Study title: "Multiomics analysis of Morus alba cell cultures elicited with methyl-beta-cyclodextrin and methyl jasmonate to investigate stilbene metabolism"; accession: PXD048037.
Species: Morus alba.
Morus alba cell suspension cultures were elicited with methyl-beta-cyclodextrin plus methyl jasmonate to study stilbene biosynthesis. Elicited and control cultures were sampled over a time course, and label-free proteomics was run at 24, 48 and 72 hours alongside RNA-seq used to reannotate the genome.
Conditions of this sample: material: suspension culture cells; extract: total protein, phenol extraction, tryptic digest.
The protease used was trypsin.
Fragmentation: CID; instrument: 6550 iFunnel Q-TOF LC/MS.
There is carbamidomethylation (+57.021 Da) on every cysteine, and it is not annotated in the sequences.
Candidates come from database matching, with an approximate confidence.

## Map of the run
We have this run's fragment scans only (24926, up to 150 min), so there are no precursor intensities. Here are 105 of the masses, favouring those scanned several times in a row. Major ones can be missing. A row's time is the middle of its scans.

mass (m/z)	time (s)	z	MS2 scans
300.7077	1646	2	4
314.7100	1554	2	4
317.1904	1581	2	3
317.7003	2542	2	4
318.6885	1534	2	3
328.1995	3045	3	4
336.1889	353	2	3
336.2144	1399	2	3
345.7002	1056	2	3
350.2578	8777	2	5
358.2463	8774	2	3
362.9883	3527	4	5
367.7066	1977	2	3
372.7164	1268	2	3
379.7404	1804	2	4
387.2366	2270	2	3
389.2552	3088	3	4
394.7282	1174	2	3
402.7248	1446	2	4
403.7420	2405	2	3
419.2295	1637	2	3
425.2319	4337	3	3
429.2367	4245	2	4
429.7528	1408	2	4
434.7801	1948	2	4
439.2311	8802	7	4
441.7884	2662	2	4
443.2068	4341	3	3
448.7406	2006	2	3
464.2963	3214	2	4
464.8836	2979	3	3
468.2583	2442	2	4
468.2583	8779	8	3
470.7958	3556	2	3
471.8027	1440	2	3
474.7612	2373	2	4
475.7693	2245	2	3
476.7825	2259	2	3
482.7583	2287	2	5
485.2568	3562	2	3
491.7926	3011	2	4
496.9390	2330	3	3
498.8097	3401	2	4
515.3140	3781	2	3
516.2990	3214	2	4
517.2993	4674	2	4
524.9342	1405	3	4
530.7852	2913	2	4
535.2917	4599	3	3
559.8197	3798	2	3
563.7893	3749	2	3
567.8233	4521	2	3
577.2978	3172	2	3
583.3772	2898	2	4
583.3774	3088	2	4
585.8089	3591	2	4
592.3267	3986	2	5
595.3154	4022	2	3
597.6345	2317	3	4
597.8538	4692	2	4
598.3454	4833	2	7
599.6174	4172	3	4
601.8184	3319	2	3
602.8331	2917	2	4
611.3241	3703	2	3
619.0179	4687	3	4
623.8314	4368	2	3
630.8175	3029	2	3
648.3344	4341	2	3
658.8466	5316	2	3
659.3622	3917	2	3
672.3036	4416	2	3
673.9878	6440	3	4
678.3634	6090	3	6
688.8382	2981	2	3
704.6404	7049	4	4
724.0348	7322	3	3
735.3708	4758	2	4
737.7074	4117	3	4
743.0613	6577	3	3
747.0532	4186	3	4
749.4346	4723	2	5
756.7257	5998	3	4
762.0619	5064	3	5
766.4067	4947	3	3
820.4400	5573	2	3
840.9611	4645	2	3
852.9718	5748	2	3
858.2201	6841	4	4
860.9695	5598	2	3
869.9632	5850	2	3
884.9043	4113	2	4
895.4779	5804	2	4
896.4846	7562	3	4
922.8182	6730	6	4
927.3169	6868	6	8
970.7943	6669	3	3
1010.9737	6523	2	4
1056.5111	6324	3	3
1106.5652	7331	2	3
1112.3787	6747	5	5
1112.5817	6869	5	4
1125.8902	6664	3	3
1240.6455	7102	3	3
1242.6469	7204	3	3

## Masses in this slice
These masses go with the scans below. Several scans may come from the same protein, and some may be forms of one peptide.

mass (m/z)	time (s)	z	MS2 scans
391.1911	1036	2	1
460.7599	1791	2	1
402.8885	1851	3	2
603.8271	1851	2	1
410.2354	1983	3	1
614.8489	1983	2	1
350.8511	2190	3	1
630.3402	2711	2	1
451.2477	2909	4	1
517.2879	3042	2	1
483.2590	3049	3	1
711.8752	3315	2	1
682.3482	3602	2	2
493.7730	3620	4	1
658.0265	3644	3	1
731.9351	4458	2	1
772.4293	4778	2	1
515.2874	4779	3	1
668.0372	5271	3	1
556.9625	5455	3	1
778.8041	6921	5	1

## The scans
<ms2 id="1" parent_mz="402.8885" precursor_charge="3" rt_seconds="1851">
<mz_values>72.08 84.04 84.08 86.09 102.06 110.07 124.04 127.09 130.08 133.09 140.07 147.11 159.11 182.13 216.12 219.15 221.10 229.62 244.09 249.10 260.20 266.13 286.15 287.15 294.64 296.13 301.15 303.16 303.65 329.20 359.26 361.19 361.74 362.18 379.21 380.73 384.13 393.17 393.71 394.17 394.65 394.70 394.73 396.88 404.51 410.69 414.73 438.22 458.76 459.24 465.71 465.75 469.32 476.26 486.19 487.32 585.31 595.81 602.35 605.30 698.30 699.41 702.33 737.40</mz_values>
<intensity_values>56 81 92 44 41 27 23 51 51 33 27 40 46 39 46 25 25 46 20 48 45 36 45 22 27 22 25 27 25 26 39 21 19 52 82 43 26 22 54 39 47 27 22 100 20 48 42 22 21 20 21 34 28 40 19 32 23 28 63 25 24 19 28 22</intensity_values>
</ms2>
Assigned peaks: 147.11 y1, 260.20 y2, 359.26 y3, 487.32 y4, 602.35 y5, 414.73 y7 2+, 266.13 b2, 379.21 b3, 476.26 b4, 605.30 b5, 303.16 b5 2+, 130.08 y1-NH3, 469.32 y4-H2O, 249.10 b2-NH3, 362.18 b3-NH3, 459.24 b4-NH3, 294.64 b5-NH3 2+, 702.33 b6-H2O, 396.88 parent-H2O 3+, 72.08 imm V, 84.08 imm K-NH3, 86.09 imm L/I, 102.06 imm E, 110.07 imm H
Shortlist:
1. QHIPEDQVLK, probability 99%

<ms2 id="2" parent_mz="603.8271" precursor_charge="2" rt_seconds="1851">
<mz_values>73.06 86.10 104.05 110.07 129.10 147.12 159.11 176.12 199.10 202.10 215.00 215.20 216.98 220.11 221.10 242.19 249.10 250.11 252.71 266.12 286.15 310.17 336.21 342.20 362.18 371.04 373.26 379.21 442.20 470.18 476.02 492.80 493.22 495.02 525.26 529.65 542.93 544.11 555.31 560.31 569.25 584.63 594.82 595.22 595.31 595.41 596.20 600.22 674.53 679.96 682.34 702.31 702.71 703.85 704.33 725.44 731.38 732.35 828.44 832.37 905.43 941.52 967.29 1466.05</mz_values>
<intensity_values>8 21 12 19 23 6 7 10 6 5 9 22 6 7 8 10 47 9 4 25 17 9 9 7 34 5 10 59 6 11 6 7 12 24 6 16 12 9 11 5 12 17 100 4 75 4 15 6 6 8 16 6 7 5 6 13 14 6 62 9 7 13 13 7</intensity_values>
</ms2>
The same neutral mass as scan 1, at another charge and at about the same time. The peaks in common include scan 1's b2, b3 and y1.
Assigned peaks: 147.12 y1, 731.38 y6, 828.44 y7, 941.52 y8, 266.12 b2, 379.21 b3, 129.10 y1-H2O, 249.10 b2-NH3, 362.18 b3-NH3, 702.31 b6-H2O, 594.82 parent-H2O 2+, 595.31 parent-NH3 2+, 569.25 int PEDQV, 682.34 int PEDQVL, 86.10 imm L/I, 110.07 imm H
Shortlist:
1. QHIPEDQVLK, probability 90%

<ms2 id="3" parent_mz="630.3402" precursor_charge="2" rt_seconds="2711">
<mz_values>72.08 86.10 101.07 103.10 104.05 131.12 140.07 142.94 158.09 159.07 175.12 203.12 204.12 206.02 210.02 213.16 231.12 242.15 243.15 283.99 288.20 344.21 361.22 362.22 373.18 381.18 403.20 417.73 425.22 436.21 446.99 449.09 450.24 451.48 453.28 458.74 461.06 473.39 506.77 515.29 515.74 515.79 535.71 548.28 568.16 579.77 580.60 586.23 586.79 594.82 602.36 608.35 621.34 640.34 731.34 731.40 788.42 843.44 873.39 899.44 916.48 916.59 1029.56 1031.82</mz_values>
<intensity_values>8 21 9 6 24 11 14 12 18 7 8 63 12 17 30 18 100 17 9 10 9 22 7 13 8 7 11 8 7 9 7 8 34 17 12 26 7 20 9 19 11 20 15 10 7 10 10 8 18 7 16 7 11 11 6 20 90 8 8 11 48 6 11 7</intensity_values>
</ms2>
Assigned peaks: 175.12 y1, 288.20 y2, 602.36 y6, 731.40 y7, 788.42 y8, 916.48 y9, 1029.56 y10, 515.29 y10 2+, 231.12 b2, 344.21 b3, 158.09 y1-NH3, 506.77 y10-NH3 2+, 203.12 a2, 621.34 parent-H2O 2+, 242.15 int IQ, 72.08 imm V, 86.10 imm L/I, 104.05 imm M, 515.79 y10 2+ isotope
Shortlist:
1. MVIQGESGAVIR, probability 99%

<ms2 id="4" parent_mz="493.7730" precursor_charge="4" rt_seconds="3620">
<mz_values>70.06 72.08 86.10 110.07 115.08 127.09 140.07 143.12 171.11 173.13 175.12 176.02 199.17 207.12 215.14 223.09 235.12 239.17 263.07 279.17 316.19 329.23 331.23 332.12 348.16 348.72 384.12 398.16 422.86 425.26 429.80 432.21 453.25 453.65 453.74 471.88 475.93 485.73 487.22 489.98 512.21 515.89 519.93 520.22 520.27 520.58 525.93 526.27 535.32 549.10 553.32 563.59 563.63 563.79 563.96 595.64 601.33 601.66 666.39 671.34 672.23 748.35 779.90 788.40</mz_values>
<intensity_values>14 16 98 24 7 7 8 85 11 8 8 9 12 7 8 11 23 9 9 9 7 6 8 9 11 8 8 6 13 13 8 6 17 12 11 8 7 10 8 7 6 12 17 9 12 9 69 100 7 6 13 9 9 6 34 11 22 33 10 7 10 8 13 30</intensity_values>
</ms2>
Assigned peaks: 175.12 y1, 425.26 y3, 553.32 y4, 666.39 y5, 671.34 y11 2+, 788.40 y13 2+, 525.93 y13 3+, 563.63 y14 3+, 601.33 y15 3+, 171.11 b2, 453.25 y7-H2O 2+, 453.74 y7-NH3 2+, 143.12 a2, 207.12 int PH-CO, 235.12 int PH, 70.06 imm P, 86.10 imm L/I, 110.07 imm H, 526.27 y13 3+ isotope
Shortlist:
1. GLLLPHTTTDQELQHLR, probability 99%

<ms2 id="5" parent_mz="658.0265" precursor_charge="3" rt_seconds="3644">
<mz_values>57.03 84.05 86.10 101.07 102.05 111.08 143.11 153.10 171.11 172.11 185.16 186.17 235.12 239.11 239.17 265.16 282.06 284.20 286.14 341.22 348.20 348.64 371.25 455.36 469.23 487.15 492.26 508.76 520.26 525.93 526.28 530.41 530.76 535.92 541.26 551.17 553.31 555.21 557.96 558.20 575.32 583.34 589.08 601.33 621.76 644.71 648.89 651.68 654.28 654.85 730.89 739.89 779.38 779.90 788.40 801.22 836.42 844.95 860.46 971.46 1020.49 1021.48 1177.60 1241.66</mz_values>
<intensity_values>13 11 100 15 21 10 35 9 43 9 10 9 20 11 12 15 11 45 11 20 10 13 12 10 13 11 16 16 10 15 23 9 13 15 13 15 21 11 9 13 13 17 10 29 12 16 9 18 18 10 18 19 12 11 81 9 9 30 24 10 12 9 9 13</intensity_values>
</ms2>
Assigned peaks: 788.40 y13 2+, 171.11 b2, 284.20 b3, 836.42 y14-NH3 2+, 153.10 b2-H2O, 348.20 int LPH, 84.05 imm E-H2O, 86.10 imm L/I, 101.07 imm Q
Shortlist:
1. GLLLPHTTTDQELQHLR, probability 90%

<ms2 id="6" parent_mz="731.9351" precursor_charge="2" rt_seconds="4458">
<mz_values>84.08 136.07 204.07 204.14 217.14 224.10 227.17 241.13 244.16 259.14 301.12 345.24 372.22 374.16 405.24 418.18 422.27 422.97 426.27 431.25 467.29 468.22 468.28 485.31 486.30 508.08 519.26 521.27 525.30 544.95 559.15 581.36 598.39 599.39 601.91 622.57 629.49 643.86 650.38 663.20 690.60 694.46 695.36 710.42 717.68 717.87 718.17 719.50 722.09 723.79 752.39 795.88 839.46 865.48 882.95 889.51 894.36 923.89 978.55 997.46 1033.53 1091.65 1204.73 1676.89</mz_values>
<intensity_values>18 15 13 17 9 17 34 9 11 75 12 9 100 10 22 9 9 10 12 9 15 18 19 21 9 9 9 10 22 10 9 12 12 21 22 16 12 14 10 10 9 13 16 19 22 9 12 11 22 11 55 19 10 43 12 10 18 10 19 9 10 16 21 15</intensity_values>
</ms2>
Assigned peaks: 204.14 y2, 695.36 y7, 752.39 y8, 865.48 y9, 978.55 y10, 1091.65 y11, 1204.73 y12, 259.14 b2, 372.22 b3, 485.31 b4, 598.39 b5, 241.13 b2-H2O, 467.29 b4-H2O, 468.28 b4-NH3, 581.36 b5-NH3, 694.46 b6-NH3, 227.17 int IL, 84.08 imm K-NH3, 136.07 imm Y
Shortlist:
1. SK(+43.01)ILIIGGTGYIGK, probability 90%

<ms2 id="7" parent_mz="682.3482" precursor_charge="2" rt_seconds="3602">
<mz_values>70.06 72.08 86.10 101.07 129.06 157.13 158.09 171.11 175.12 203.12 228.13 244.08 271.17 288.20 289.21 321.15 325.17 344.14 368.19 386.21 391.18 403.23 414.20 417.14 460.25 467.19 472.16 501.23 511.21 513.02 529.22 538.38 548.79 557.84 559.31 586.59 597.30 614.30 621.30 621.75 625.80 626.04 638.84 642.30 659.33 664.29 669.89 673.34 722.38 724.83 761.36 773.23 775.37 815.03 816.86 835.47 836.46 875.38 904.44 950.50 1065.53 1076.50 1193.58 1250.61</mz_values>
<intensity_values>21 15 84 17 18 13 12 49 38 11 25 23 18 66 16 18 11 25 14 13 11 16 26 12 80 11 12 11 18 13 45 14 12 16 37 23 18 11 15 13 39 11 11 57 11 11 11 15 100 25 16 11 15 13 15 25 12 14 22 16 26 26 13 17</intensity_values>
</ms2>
Assigned peaks: 175.12 y1, 288.20 y2, 403.23 y3, 460.25 y4, 559.31 y5, 722.38 y6, 835.47 y7, 950.50 y8, 1065.53 y9, 1193.58 y11, 597.30 y11 2+, 1250.61 y12, 625.80 y12 2+, 171.11 b2, 228.13 b3, 414.20 b5, 529.22 b6, 642.30 b7, 904.44 b9, 1076.50 b11, 386.21 y3-NH3, 511.21 b6-H2O, 501.23 a6, 673.34 parent-H2O 2+, 101.07 int GA-CO, 129.06 int GA, 344.14 int DDL, 72.08 imm V, 86.10 imm L/I
Shortlist:
1. LGGADDLYVGDIR, probability 99%

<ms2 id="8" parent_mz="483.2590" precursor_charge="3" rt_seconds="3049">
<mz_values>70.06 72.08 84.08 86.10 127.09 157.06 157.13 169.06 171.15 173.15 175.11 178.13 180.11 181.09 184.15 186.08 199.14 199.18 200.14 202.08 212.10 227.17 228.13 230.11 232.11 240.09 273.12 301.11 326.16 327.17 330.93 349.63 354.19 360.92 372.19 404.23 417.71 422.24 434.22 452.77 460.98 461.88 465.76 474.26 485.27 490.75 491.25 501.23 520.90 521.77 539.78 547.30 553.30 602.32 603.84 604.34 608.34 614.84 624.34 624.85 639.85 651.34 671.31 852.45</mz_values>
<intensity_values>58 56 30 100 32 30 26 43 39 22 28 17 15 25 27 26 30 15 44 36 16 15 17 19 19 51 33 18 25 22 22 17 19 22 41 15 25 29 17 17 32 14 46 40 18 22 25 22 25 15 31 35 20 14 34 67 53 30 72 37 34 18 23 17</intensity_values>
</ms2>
Assigned peaks: 422.24 y4, 608.34 y6, 474.26 y9 2+, 202.08 b2, 273.12 b3, 372.19 b4, 501.23 b5, 651.34 b13 2+, 404.23 y4-H2O, 465.76 y9-NH3 2+, 614.84 y12-H2O 2+, 70.06 imm P, 72.08 imm V, 84.08 imm K-NH3
Shortlist:
1. SNAVEPAK(+43.01)SVFGAK, probability 70%
2. SNAVEPAKSVFGAK(+43.01), probability 20%

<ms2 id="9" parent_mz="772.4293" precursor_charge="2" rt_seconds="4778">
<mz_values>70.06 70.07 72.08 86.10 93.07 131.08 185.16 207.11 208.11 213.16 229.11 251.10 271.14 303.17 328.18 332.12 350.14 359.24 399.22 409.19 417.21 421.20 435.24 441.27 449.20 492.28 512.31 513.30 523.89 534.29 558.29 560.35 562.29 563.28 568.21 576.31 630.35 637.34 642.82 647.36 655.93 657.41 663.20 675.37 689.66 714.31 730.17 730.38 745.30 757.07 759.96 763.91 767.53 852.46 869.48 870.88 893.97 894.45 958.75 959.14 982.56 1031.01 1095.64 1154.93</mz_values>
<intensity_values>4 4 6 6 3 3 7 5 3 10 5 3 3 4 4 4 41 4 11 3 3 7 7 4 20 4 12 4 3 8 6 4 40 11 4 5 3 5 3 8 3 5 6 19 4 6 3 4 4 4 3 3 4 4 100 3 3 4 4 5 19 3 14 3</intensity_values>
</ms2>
Assigned peaks: 359.24 y3, 657.41 y6, 869.48 y8, 435.24 y8 2+, 982.56 y9, 1095.64 y10, 350.14 b3, 449.20 b4, 562.29 b5, 675.37 b6, 852.46 y8-NH3, 332.12 b3-H2O, 534.29 a5, 763.91 parent-NH3 2+, 441.27 int DVLI, 70.07 imm P, 72.08 imm V, 86.10 imm L/I
Shortlist:
1. AYDVLIPDQGIALR, probability 90%

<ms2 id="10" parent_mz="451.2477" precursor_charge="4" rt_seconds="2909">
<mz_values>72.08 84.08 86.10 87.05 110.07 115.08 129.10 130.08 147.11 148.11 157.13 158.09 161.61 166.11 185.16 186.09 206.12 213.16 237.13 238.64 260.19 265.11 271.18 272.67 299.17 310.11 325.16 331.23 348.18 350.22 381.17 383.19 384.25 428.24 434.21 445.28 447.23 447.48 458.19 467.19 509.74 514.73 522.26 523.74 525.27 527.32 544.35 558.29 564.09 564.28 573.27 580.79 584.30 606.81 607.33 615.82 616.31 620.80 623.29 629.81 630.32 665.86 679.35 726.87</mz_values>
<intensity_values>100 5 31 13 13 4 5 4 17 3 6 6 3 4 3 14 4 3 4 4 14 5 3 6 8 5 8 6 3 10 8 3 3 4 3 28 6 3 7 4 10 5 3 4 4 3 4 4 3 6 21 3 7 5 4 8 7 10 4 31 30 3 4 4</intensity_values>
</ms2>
Assigned peaks: 147.11 y1, 260.19 y2, 331.23 y3, 445.28 y4, 544.35 y5, 272.67 y5 2+, 584.30 y11 2+, 726.87 y14 2+, 213.16 b2, 350.22 b3, 522.26 b5, 573.27 b11 2+, 629.81 b12 2+, 679.35 b13 2+, 129.10 y1-H2O, 428.24 y4-NH3, 527.32 y5-NH3, 620.80 b12-H2O 2+, 185.16 a2, 158.09 int NA-CO, 186.09 int NA, 237.13 int VH, 299.17 int NAI, 72.08 imm V, 86.10 imm L/I, 87.05 imm N, 110.07 imm H
Shortlist:
1. LVHGDLNDHGSLVNAIK, probability 99%

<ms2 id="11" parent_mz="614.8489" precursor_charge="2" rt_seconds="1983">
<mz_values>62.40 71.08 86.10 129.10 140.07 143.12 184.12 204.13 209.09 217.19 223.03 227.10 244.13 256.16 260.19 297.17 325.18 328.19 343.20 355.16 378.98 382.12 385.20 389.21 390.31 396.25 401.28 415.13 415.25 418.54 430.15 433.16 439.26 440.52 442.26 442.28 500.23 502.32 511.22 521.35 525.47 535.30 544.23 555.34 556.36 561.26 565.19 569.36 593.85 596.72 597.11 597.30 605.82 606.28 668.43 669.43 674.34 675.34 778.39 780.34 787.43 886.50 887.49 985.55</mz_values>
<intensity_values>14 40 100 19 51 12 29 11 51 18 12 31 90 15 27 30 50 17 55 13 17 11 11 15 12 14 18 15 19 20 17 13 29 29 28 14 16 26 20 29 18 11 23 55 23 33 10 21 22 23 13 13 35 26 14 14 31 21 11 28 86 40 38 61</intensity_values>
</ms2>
Assigned peaks: 389.21 y4, 561.26 y6, 674.34 y7, 787.43 y8, 886.50 y9, 985.55 y10, 244.13 b2, 343.20 b3, 442.26 b4, 555.34 b5, 668.43 b6, 544.23 y6-NH3, 227.10 b2-NH3, 325.18 b3-H2O, 86.10 imm L/I
Shortlist:
1. DKVVILGDGNAK, probability 99%

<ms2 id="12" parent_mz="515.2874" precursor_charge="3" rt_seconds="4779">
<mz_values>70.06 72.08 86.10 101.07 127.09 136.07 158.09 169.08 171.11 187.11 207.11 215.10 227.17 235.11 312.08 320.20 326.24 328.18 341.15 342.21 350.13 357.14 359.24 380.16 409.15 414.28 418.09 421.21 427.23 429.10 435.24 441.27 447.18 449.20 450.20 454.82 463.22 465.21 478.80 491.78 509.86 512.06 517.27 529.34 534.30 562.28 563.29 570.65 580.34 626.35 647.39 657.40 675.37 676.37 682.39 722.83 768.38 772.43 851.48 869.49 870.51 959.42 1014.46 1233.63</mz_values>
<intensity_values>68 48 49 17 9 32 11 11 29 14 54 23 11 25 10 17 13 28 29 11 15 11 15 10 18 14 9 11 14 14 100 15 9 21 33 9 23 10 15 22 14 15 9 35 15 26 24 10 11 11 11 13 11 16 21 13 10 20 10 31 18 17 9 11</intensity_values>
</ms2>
Same neutral mass as scan 9, in a different charge state and at about the same time. Shared peaks include that scan's b3, b4, b5, b6, y3, y6, y8 and y8 2+.
Assigned peaks: 359.24 y3, 529.34 y5, 657.40 y6, 869.49 y8, 435.24 y8 2+, 491.78 y9 2+, 235.11 b2, 350.13 b3, 449.20 b4, 562.28 b5, 675.37 b6, 772.43 b7, 158.09 y1-NH3, 342.21 y3-NH3, 851.48 y8-H2O, 207.11 a2, 421.21 a4, 171.11 int GI, 187.11 int DV-CO, 215.10 int DV, 341.15 int PDQ, 441.27 int DVLI, 70.06 imm P, 72.08 imm V, 86.10 imm L/I, 136.07 imm Y
Shortlist:
1. AYDVLIPDQGIALR, probability 99%

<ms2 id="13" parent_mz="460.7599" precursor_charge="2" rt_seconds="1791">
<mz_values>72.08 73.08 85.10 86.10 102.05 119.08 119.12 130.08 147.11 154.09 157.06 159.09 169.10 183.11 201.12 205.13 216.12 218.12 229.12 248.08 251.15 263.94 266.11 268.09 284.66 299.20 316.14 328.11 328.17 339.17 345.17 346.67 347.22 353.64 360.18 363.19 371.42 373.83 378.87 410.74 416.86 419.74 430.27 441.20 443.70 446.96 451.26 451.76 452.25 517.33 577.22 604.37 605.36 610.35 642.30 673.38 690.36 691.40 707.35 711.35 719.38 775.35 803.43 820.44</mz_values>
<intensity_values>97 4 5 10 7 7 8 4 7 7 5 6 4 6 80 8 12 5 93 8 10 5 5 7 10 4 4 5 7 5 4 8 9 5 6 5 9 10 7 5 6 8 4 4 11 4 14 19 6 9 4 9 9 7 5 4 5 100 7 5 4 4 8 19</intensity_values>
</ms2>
Assigned peaks: 147.11 y1, 347.22 y3, 517.33 y5, 604.37 y6, 691.40 y7, 820.44 y8, 229.12 b2, 316.14 b3, 673.38 y7-H2O, 803.43 y8-NH3, 642.30 b7-H2O, 201.12 a2, 451.26 parent-H2O 2+, 345.17 int SSGL, 72.08 imm V, 86.10 imm L/I, 73.08 imm V isotope, 451.76 parent-H2O 2+ isotope
Shortlist:
1. VESSGLSLK via the M+1 peak, probability 99%

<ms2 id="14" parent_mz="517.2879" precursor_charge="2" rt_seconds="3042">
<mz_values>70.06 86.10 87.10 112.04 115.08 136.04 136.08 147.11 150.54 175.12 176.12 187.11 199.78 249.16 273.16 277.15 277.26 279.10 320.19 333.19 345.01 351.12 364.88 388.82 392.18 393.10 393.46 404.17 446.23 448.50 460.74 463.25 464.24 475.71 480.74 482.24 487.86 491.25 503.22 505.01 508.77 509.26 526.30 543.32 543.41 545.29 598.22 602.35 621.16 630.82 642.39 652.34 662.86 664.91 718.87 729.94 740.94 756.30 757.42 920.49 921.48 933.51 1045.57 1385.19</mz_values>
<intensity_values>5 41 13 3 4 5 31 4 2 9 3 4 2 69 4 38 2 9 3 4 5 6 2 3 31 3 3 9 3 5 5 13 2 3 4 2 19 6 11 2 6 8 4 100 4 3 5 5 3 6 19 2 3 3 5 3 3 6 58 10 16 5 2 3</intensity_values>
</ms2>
Assigned peaks: 175.12 y1, 333.19 y3, 543.32 y5, 642.39 y6, 757.42 y7, 920.49 y8, 277.15 b2, 392.18 b3, 491.25 b4, 526.30 y5-NH3, 249.16 a2, 463.25 a4, 508.77 parent-NH3 2+, 70.06 imm P, 86.10 imm L/I, 136.08 imm Y
Shortlist:
1. LYDVPLSAR, probability 99%

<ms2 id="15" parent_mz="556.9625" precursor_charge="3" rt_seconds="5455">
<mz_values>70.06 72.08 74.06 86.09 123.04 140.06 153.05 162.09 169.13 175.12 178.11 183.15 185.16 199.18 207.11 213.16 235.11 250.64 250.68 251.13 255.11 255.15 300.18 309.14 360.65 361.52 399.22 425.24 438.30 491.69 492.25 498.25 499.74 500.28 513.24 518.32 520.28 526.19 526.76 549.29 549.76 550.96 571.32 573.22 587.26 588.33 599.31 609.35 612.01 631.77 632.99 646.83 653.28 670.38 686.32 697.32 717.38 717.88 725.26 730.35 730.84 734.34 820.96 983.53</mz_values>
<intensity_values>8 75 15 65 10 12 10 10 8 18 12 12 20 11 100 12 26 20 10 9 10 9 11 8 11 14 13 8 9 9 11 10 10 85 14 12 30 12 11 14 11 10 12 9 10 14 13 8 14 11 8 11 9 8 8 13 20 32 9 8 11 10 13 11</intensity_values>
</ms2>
Assigned peaks: no assignments
Shortlist: none found

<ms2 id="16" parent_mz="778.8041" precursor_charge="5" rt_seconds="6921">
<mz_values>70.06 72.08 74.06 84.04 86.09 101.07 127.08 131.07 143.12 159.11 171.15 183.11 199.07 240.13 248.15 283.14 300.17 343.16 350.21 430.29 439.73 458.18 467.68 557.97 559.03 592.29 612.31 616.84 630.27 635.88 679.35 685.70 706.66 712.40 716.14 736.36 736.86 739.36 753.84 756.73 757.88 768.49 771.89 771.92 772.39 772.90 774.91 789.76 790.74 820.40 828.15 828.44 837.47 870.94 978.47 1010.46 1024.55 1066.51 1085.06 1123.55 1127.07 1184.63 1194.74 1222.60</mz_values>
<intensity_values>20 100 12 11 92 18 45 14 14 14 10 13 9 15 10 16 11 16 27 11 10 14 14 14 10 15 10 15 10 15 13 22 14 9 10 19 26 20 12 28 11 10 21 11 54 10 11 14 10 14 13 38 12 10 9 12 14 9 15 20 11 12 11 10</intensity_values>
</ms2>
Assigned peaks: 592.29 y5, 739.36 y6, 1066.51 y9, 1123.55 y10, 1222.60 y11, 350.21 b3, 679.35 b13 2+, 736.36 b14 2+, 771.89 b15 2+, 828.44 b16 2+, 1085.06 b20 2+, 756.73 b21 3+, 789.76 b22 3+, 978.47 y8-NH3, 343.16 int DLN, 72.08 imm V, 84.04 imm Q-NH3, 86.09 imm L/I, 736.86 b14 2+ isotope
Shortlist:
1. LVHGDLNDHGSLVNAIK(+43.01)QVDVVISTVGAQQFTDQTK, probability 35%

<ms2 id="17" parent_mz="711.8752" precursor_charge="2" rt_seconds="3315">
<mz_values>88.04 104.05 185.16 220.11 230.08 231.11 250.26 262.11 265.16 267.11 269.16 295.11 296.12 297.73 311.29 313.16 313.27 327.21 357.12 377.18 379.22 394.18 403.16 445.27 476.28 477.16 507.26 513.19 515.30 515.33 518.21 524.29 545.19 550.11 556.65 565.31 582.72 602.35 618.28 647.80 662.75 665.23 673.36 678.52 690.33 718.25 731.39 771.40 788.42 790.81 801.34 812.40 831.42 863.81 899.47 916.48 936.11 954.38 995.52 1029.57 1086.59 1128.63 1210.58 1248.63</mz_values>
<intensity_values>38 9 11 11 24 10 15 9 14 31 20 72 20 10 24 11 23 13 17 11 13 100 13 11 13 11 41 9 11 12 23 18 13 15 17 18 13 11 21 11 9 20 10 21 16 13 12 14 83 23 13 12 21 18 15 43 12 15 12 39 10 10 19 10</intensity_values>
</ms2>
Relative to scan 3, the neutral mass is about 163.07 Da heavier. Shared peaks include scan 3's y6, y7, y8, y9, y10 and y10 2+. Moved by the same mass: that scan's b2 to 394.18 (b3 here), b3 to 507.26 (b4 here).
Assigned peaks: 515.33 y5, 602.35 y6, 731.39 y7, 788.42 y8, 916.48 y9, 1029.57 y10, 515.30 y10 2+, 1128.63 y11, 295.11 b2, 394.18 b3, 507.26 b4, 1248.63 b12, 771.40 y8-NH3, 899.47 y9-NH3, 267.11 a2, 104.05 imm M
Shortlist:
1. YMVIQGESGAVIR, probability 99%

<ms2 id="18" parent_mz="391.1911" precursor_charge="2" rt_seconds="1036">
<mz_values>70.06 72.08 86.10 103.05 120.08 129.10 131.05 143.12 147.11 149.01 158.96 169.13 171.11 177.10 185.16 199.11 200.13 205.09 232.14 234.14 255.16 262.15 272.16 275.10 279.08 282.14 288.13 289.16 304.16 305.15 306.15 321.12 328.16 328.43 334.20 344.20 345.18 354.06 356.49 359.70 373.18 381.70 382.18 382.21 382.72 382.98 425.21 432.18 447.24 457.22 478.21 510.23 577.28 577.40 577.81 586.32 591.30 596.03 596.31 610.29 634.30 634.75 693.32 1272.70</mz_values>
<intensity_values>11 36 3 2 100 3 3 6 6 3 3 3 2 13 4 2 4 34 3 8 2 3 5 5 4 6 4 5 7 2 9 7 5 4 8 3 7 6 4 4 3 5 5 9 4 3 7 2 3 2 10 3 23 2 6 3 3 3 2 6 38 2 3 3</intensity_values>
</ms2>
Assigned peaks: 147.11 y1, 234.14 y2, 478.21 y4, 577.28 y5, 634.30 y6, 205.09 b2, 304.16 b3, 129.10 y1-H2O, 345.18 y3-H2O, 177.10 a2, 382.18 parent-H2O 2+, 72.08 imm V, 120.08 imm F
Shortlist:
1. FGVDESK, probability 95%

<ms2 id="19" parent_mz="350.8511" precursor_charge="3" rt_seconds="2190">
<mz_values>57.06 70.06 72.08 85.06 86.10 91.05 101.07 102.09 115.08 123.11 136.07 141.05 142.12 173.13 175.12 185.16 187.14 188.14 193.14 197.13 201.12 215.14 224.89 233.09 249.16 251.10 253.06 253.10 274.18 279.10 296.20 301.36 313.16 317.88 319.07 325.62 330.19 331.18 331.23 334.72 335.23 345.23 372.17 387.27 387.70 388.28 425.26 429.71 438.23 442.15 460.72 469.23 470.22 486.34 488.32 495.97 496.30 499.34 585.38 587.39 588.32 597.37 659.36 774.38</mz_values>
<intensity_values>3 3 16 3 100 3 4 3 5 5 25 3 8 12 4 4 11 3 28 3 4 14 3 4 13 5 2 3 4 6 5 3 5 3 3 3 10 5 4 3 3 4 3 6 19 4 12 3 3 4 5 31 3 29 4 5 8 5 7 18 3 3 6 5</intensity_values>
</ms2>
Assigned peaks: 175.12 y1, 425.26 y3, 496.30 y4, 659.36 y5, 330.19 y5 2+, 774.38 y6, 387.70 y6 2+, 469.23 y7 2+, 460.72 y7-NH3 2+, 429.71 b7-H2O 2+, 249.16 a2, 251.10 int YD-CO, 279.10 int YD, 372.17 int YAH, 86.10 imm L/I, 136.07 imm Y
Shortlist:
1. LYDYAHIR, probability 99%

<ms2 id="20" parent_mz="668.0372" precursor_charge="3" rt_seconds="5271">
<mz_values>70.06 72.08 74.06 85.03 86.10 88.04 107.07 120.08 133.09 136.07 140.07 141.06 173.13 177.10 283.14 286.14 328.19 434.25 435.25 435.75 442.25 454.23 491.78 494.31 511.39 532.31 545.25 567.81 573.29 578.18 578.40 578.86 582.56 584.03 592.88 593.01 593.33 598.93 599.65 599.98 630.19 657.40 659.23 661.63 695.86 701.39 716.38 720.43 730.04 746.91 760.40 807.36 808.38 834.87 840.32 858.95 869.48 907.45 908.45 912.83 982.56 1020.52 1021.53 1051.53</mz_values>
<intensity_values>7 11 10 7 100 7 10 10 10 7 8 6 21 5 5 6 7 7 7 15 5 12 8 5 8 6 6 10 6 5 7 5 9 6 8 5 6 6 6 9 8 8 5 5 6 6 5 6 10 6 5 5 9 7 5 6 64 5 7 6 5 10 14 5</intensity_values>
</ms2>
Assigned peaks: 657.40 y6, 869.48 y8, 435.25 y8 2+, 982.56 y9, 491.78 y9 2+, 808.38 b7, 907.45 b8, 454.23 b8 2+, 173.13 a2, 328.19 int DVL, 70.06 imm P, 72.08 imm V, 86.10 imm L/I, 88.04 imm D
Shortlist:
1. SISK(+43.01)AYDVLIPDQGIALR, probability 30%
2. (+43.01)-SISKAYDVLIPDQGIALR, probability 5%

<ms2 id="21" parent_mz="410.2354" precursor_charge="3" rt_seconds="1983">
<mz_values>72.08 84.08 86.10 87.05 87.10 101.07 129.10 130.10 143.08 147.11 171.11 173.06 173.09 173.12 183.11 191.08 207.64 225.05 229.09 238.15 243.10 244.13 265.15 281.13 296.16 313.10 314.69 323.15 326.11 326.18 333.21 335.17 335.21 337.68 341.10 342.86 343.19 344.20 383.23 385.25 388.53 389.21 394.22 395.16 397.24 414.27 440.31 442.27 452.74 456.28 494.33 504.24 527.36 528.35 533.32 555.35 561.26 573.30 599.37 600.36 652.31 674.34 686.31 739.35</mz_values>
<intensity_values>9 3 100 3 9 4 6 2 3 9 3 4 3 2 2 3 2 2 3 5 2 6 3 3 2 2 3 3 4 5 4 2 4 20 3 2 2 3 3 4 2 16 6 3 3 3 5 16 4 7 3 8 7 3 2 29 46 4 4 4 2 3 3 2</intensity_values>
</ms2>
The same neutral mass as scan 11, in a different charge state and at about the same time. Shared peaks include that scan's b2, b3, b4, b5, y4, y6 and y7.
Assigned peaks: 147.11 y1, 389.21 y4, 504.24 y5, 561.26 y6, 281.13 y6 2+, 674.34 y7, 337.68 y7 2+, 394.22 y8 2+, 244.13 b2, 343.19 b3, 442.27 b4, 555.35 b5, 129.10 y1-H2O, 414.27 a4, 171.11 int LG, 173.06 int GD, 72.08 imm V, 86.10 imm L/I, 87.10 imm L/I isotope
Shortlist:
1. DKVVILGDGNAK, probability 99%

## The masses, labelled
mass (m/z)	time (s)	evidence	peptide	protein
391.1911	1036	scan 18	FGVDESK	Elongation factor 2 (W9R0F3)
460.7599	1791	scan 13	VESSGLSLK via the M+1 peak	Monothiol glutaredoxin-S15 (W9QF66)
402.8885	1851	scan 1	QHIPEDQVLK	NmrA-like domain-containing protein (W9QRT5)
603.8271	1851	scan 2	QHIPEDQVLK	NmrA-like domain-containing protein (W9QRT5)
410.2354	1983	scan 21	DKVVILGDGNAK	NmrA-like domain-containing protein (W9QRT5)
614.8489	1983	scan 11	DKVVILGDGNAK	NmrA-like domain-containing protein (W9QRT5)
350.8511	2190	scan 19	LYDYAHIR	Serine hydroxymethyltransferase (W9RZN3)
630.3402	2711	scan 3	MVIQGESGAVIR	Profilin (W9SH04)
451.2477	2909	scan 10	LVHGDLNDHGSLVNAIK	NmrA-like domain-containing protein (W9QRT5)
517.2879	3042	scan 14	LYDVPLSAR	Monothiol glutaredoxin-S15 (W9QF66)
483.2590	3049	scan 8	SNAVEPAK(+43.01)SVFGAK (site uncertain)	NmrA-like domain-containing protein (W9QRT5)
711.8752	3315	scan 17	YMVIQGESGAVIR	Profilin (W9SH04)
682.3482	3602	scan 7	LGGADDLYVGDIR	NAD(P)-binding domain-containing protein (W9SIH0)
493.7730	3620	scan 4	GLLLPHTTTDQELQHLR	EIF6
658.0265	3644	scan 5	GLLLPHTTTDQELQHLR	EIF6
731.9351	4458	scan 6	SK(+43.01)ILIIGGTGYIGK	NmrA-like domain-containing protein (W9QRT5)
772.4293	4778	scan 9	AYDVLIPDQGIALR	thioredoxin-dependent peroxiredoxin (W9S0A5)
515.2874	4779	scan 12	AYDVLIPDQGIALR	thioredoxin-dependent peroxiredoxin (W9S0A5)
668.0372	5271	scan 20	SISK(+43.01)AYDVLIPDQGIALR (only a guess)	thioredoxin-dependent peroxiredoxin (W9S0A5), if the peptide is right
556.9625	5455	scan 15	unknown	-
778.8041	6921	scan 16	LVHGDLNDHGSLVNAIK(+43.01)QVDVVISTVGAQQFTDQTK (only a guess)	NmrA-like domain-containing protein (W9QRT5), if the peptide is right

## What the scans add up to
- Scans 1, 2, 6, 8, 10, 11 and 21: 5 peptides of NmrA-like domain-containing protein (L484_018564, W9QRT5, Morus notabilis). These scans cover residues 107-120, 161-177, 222-235, 276-287 and 343-352 of its 410 residues. Scan 16 may belong here too.
- Scans 3 and 17: 2 peptides of Profilin (L484_006986, W9SH04, Morus notabilis). These scans cover residues 209-221 of its 1369 residues.
- Scans 13 and 14: 2 peptides of Monothiol glutaredoxin-S15 (L484_005131, W9QF66, Morus notabilis). These scans cover residues 55-63 and 100-108 of its 201 residues.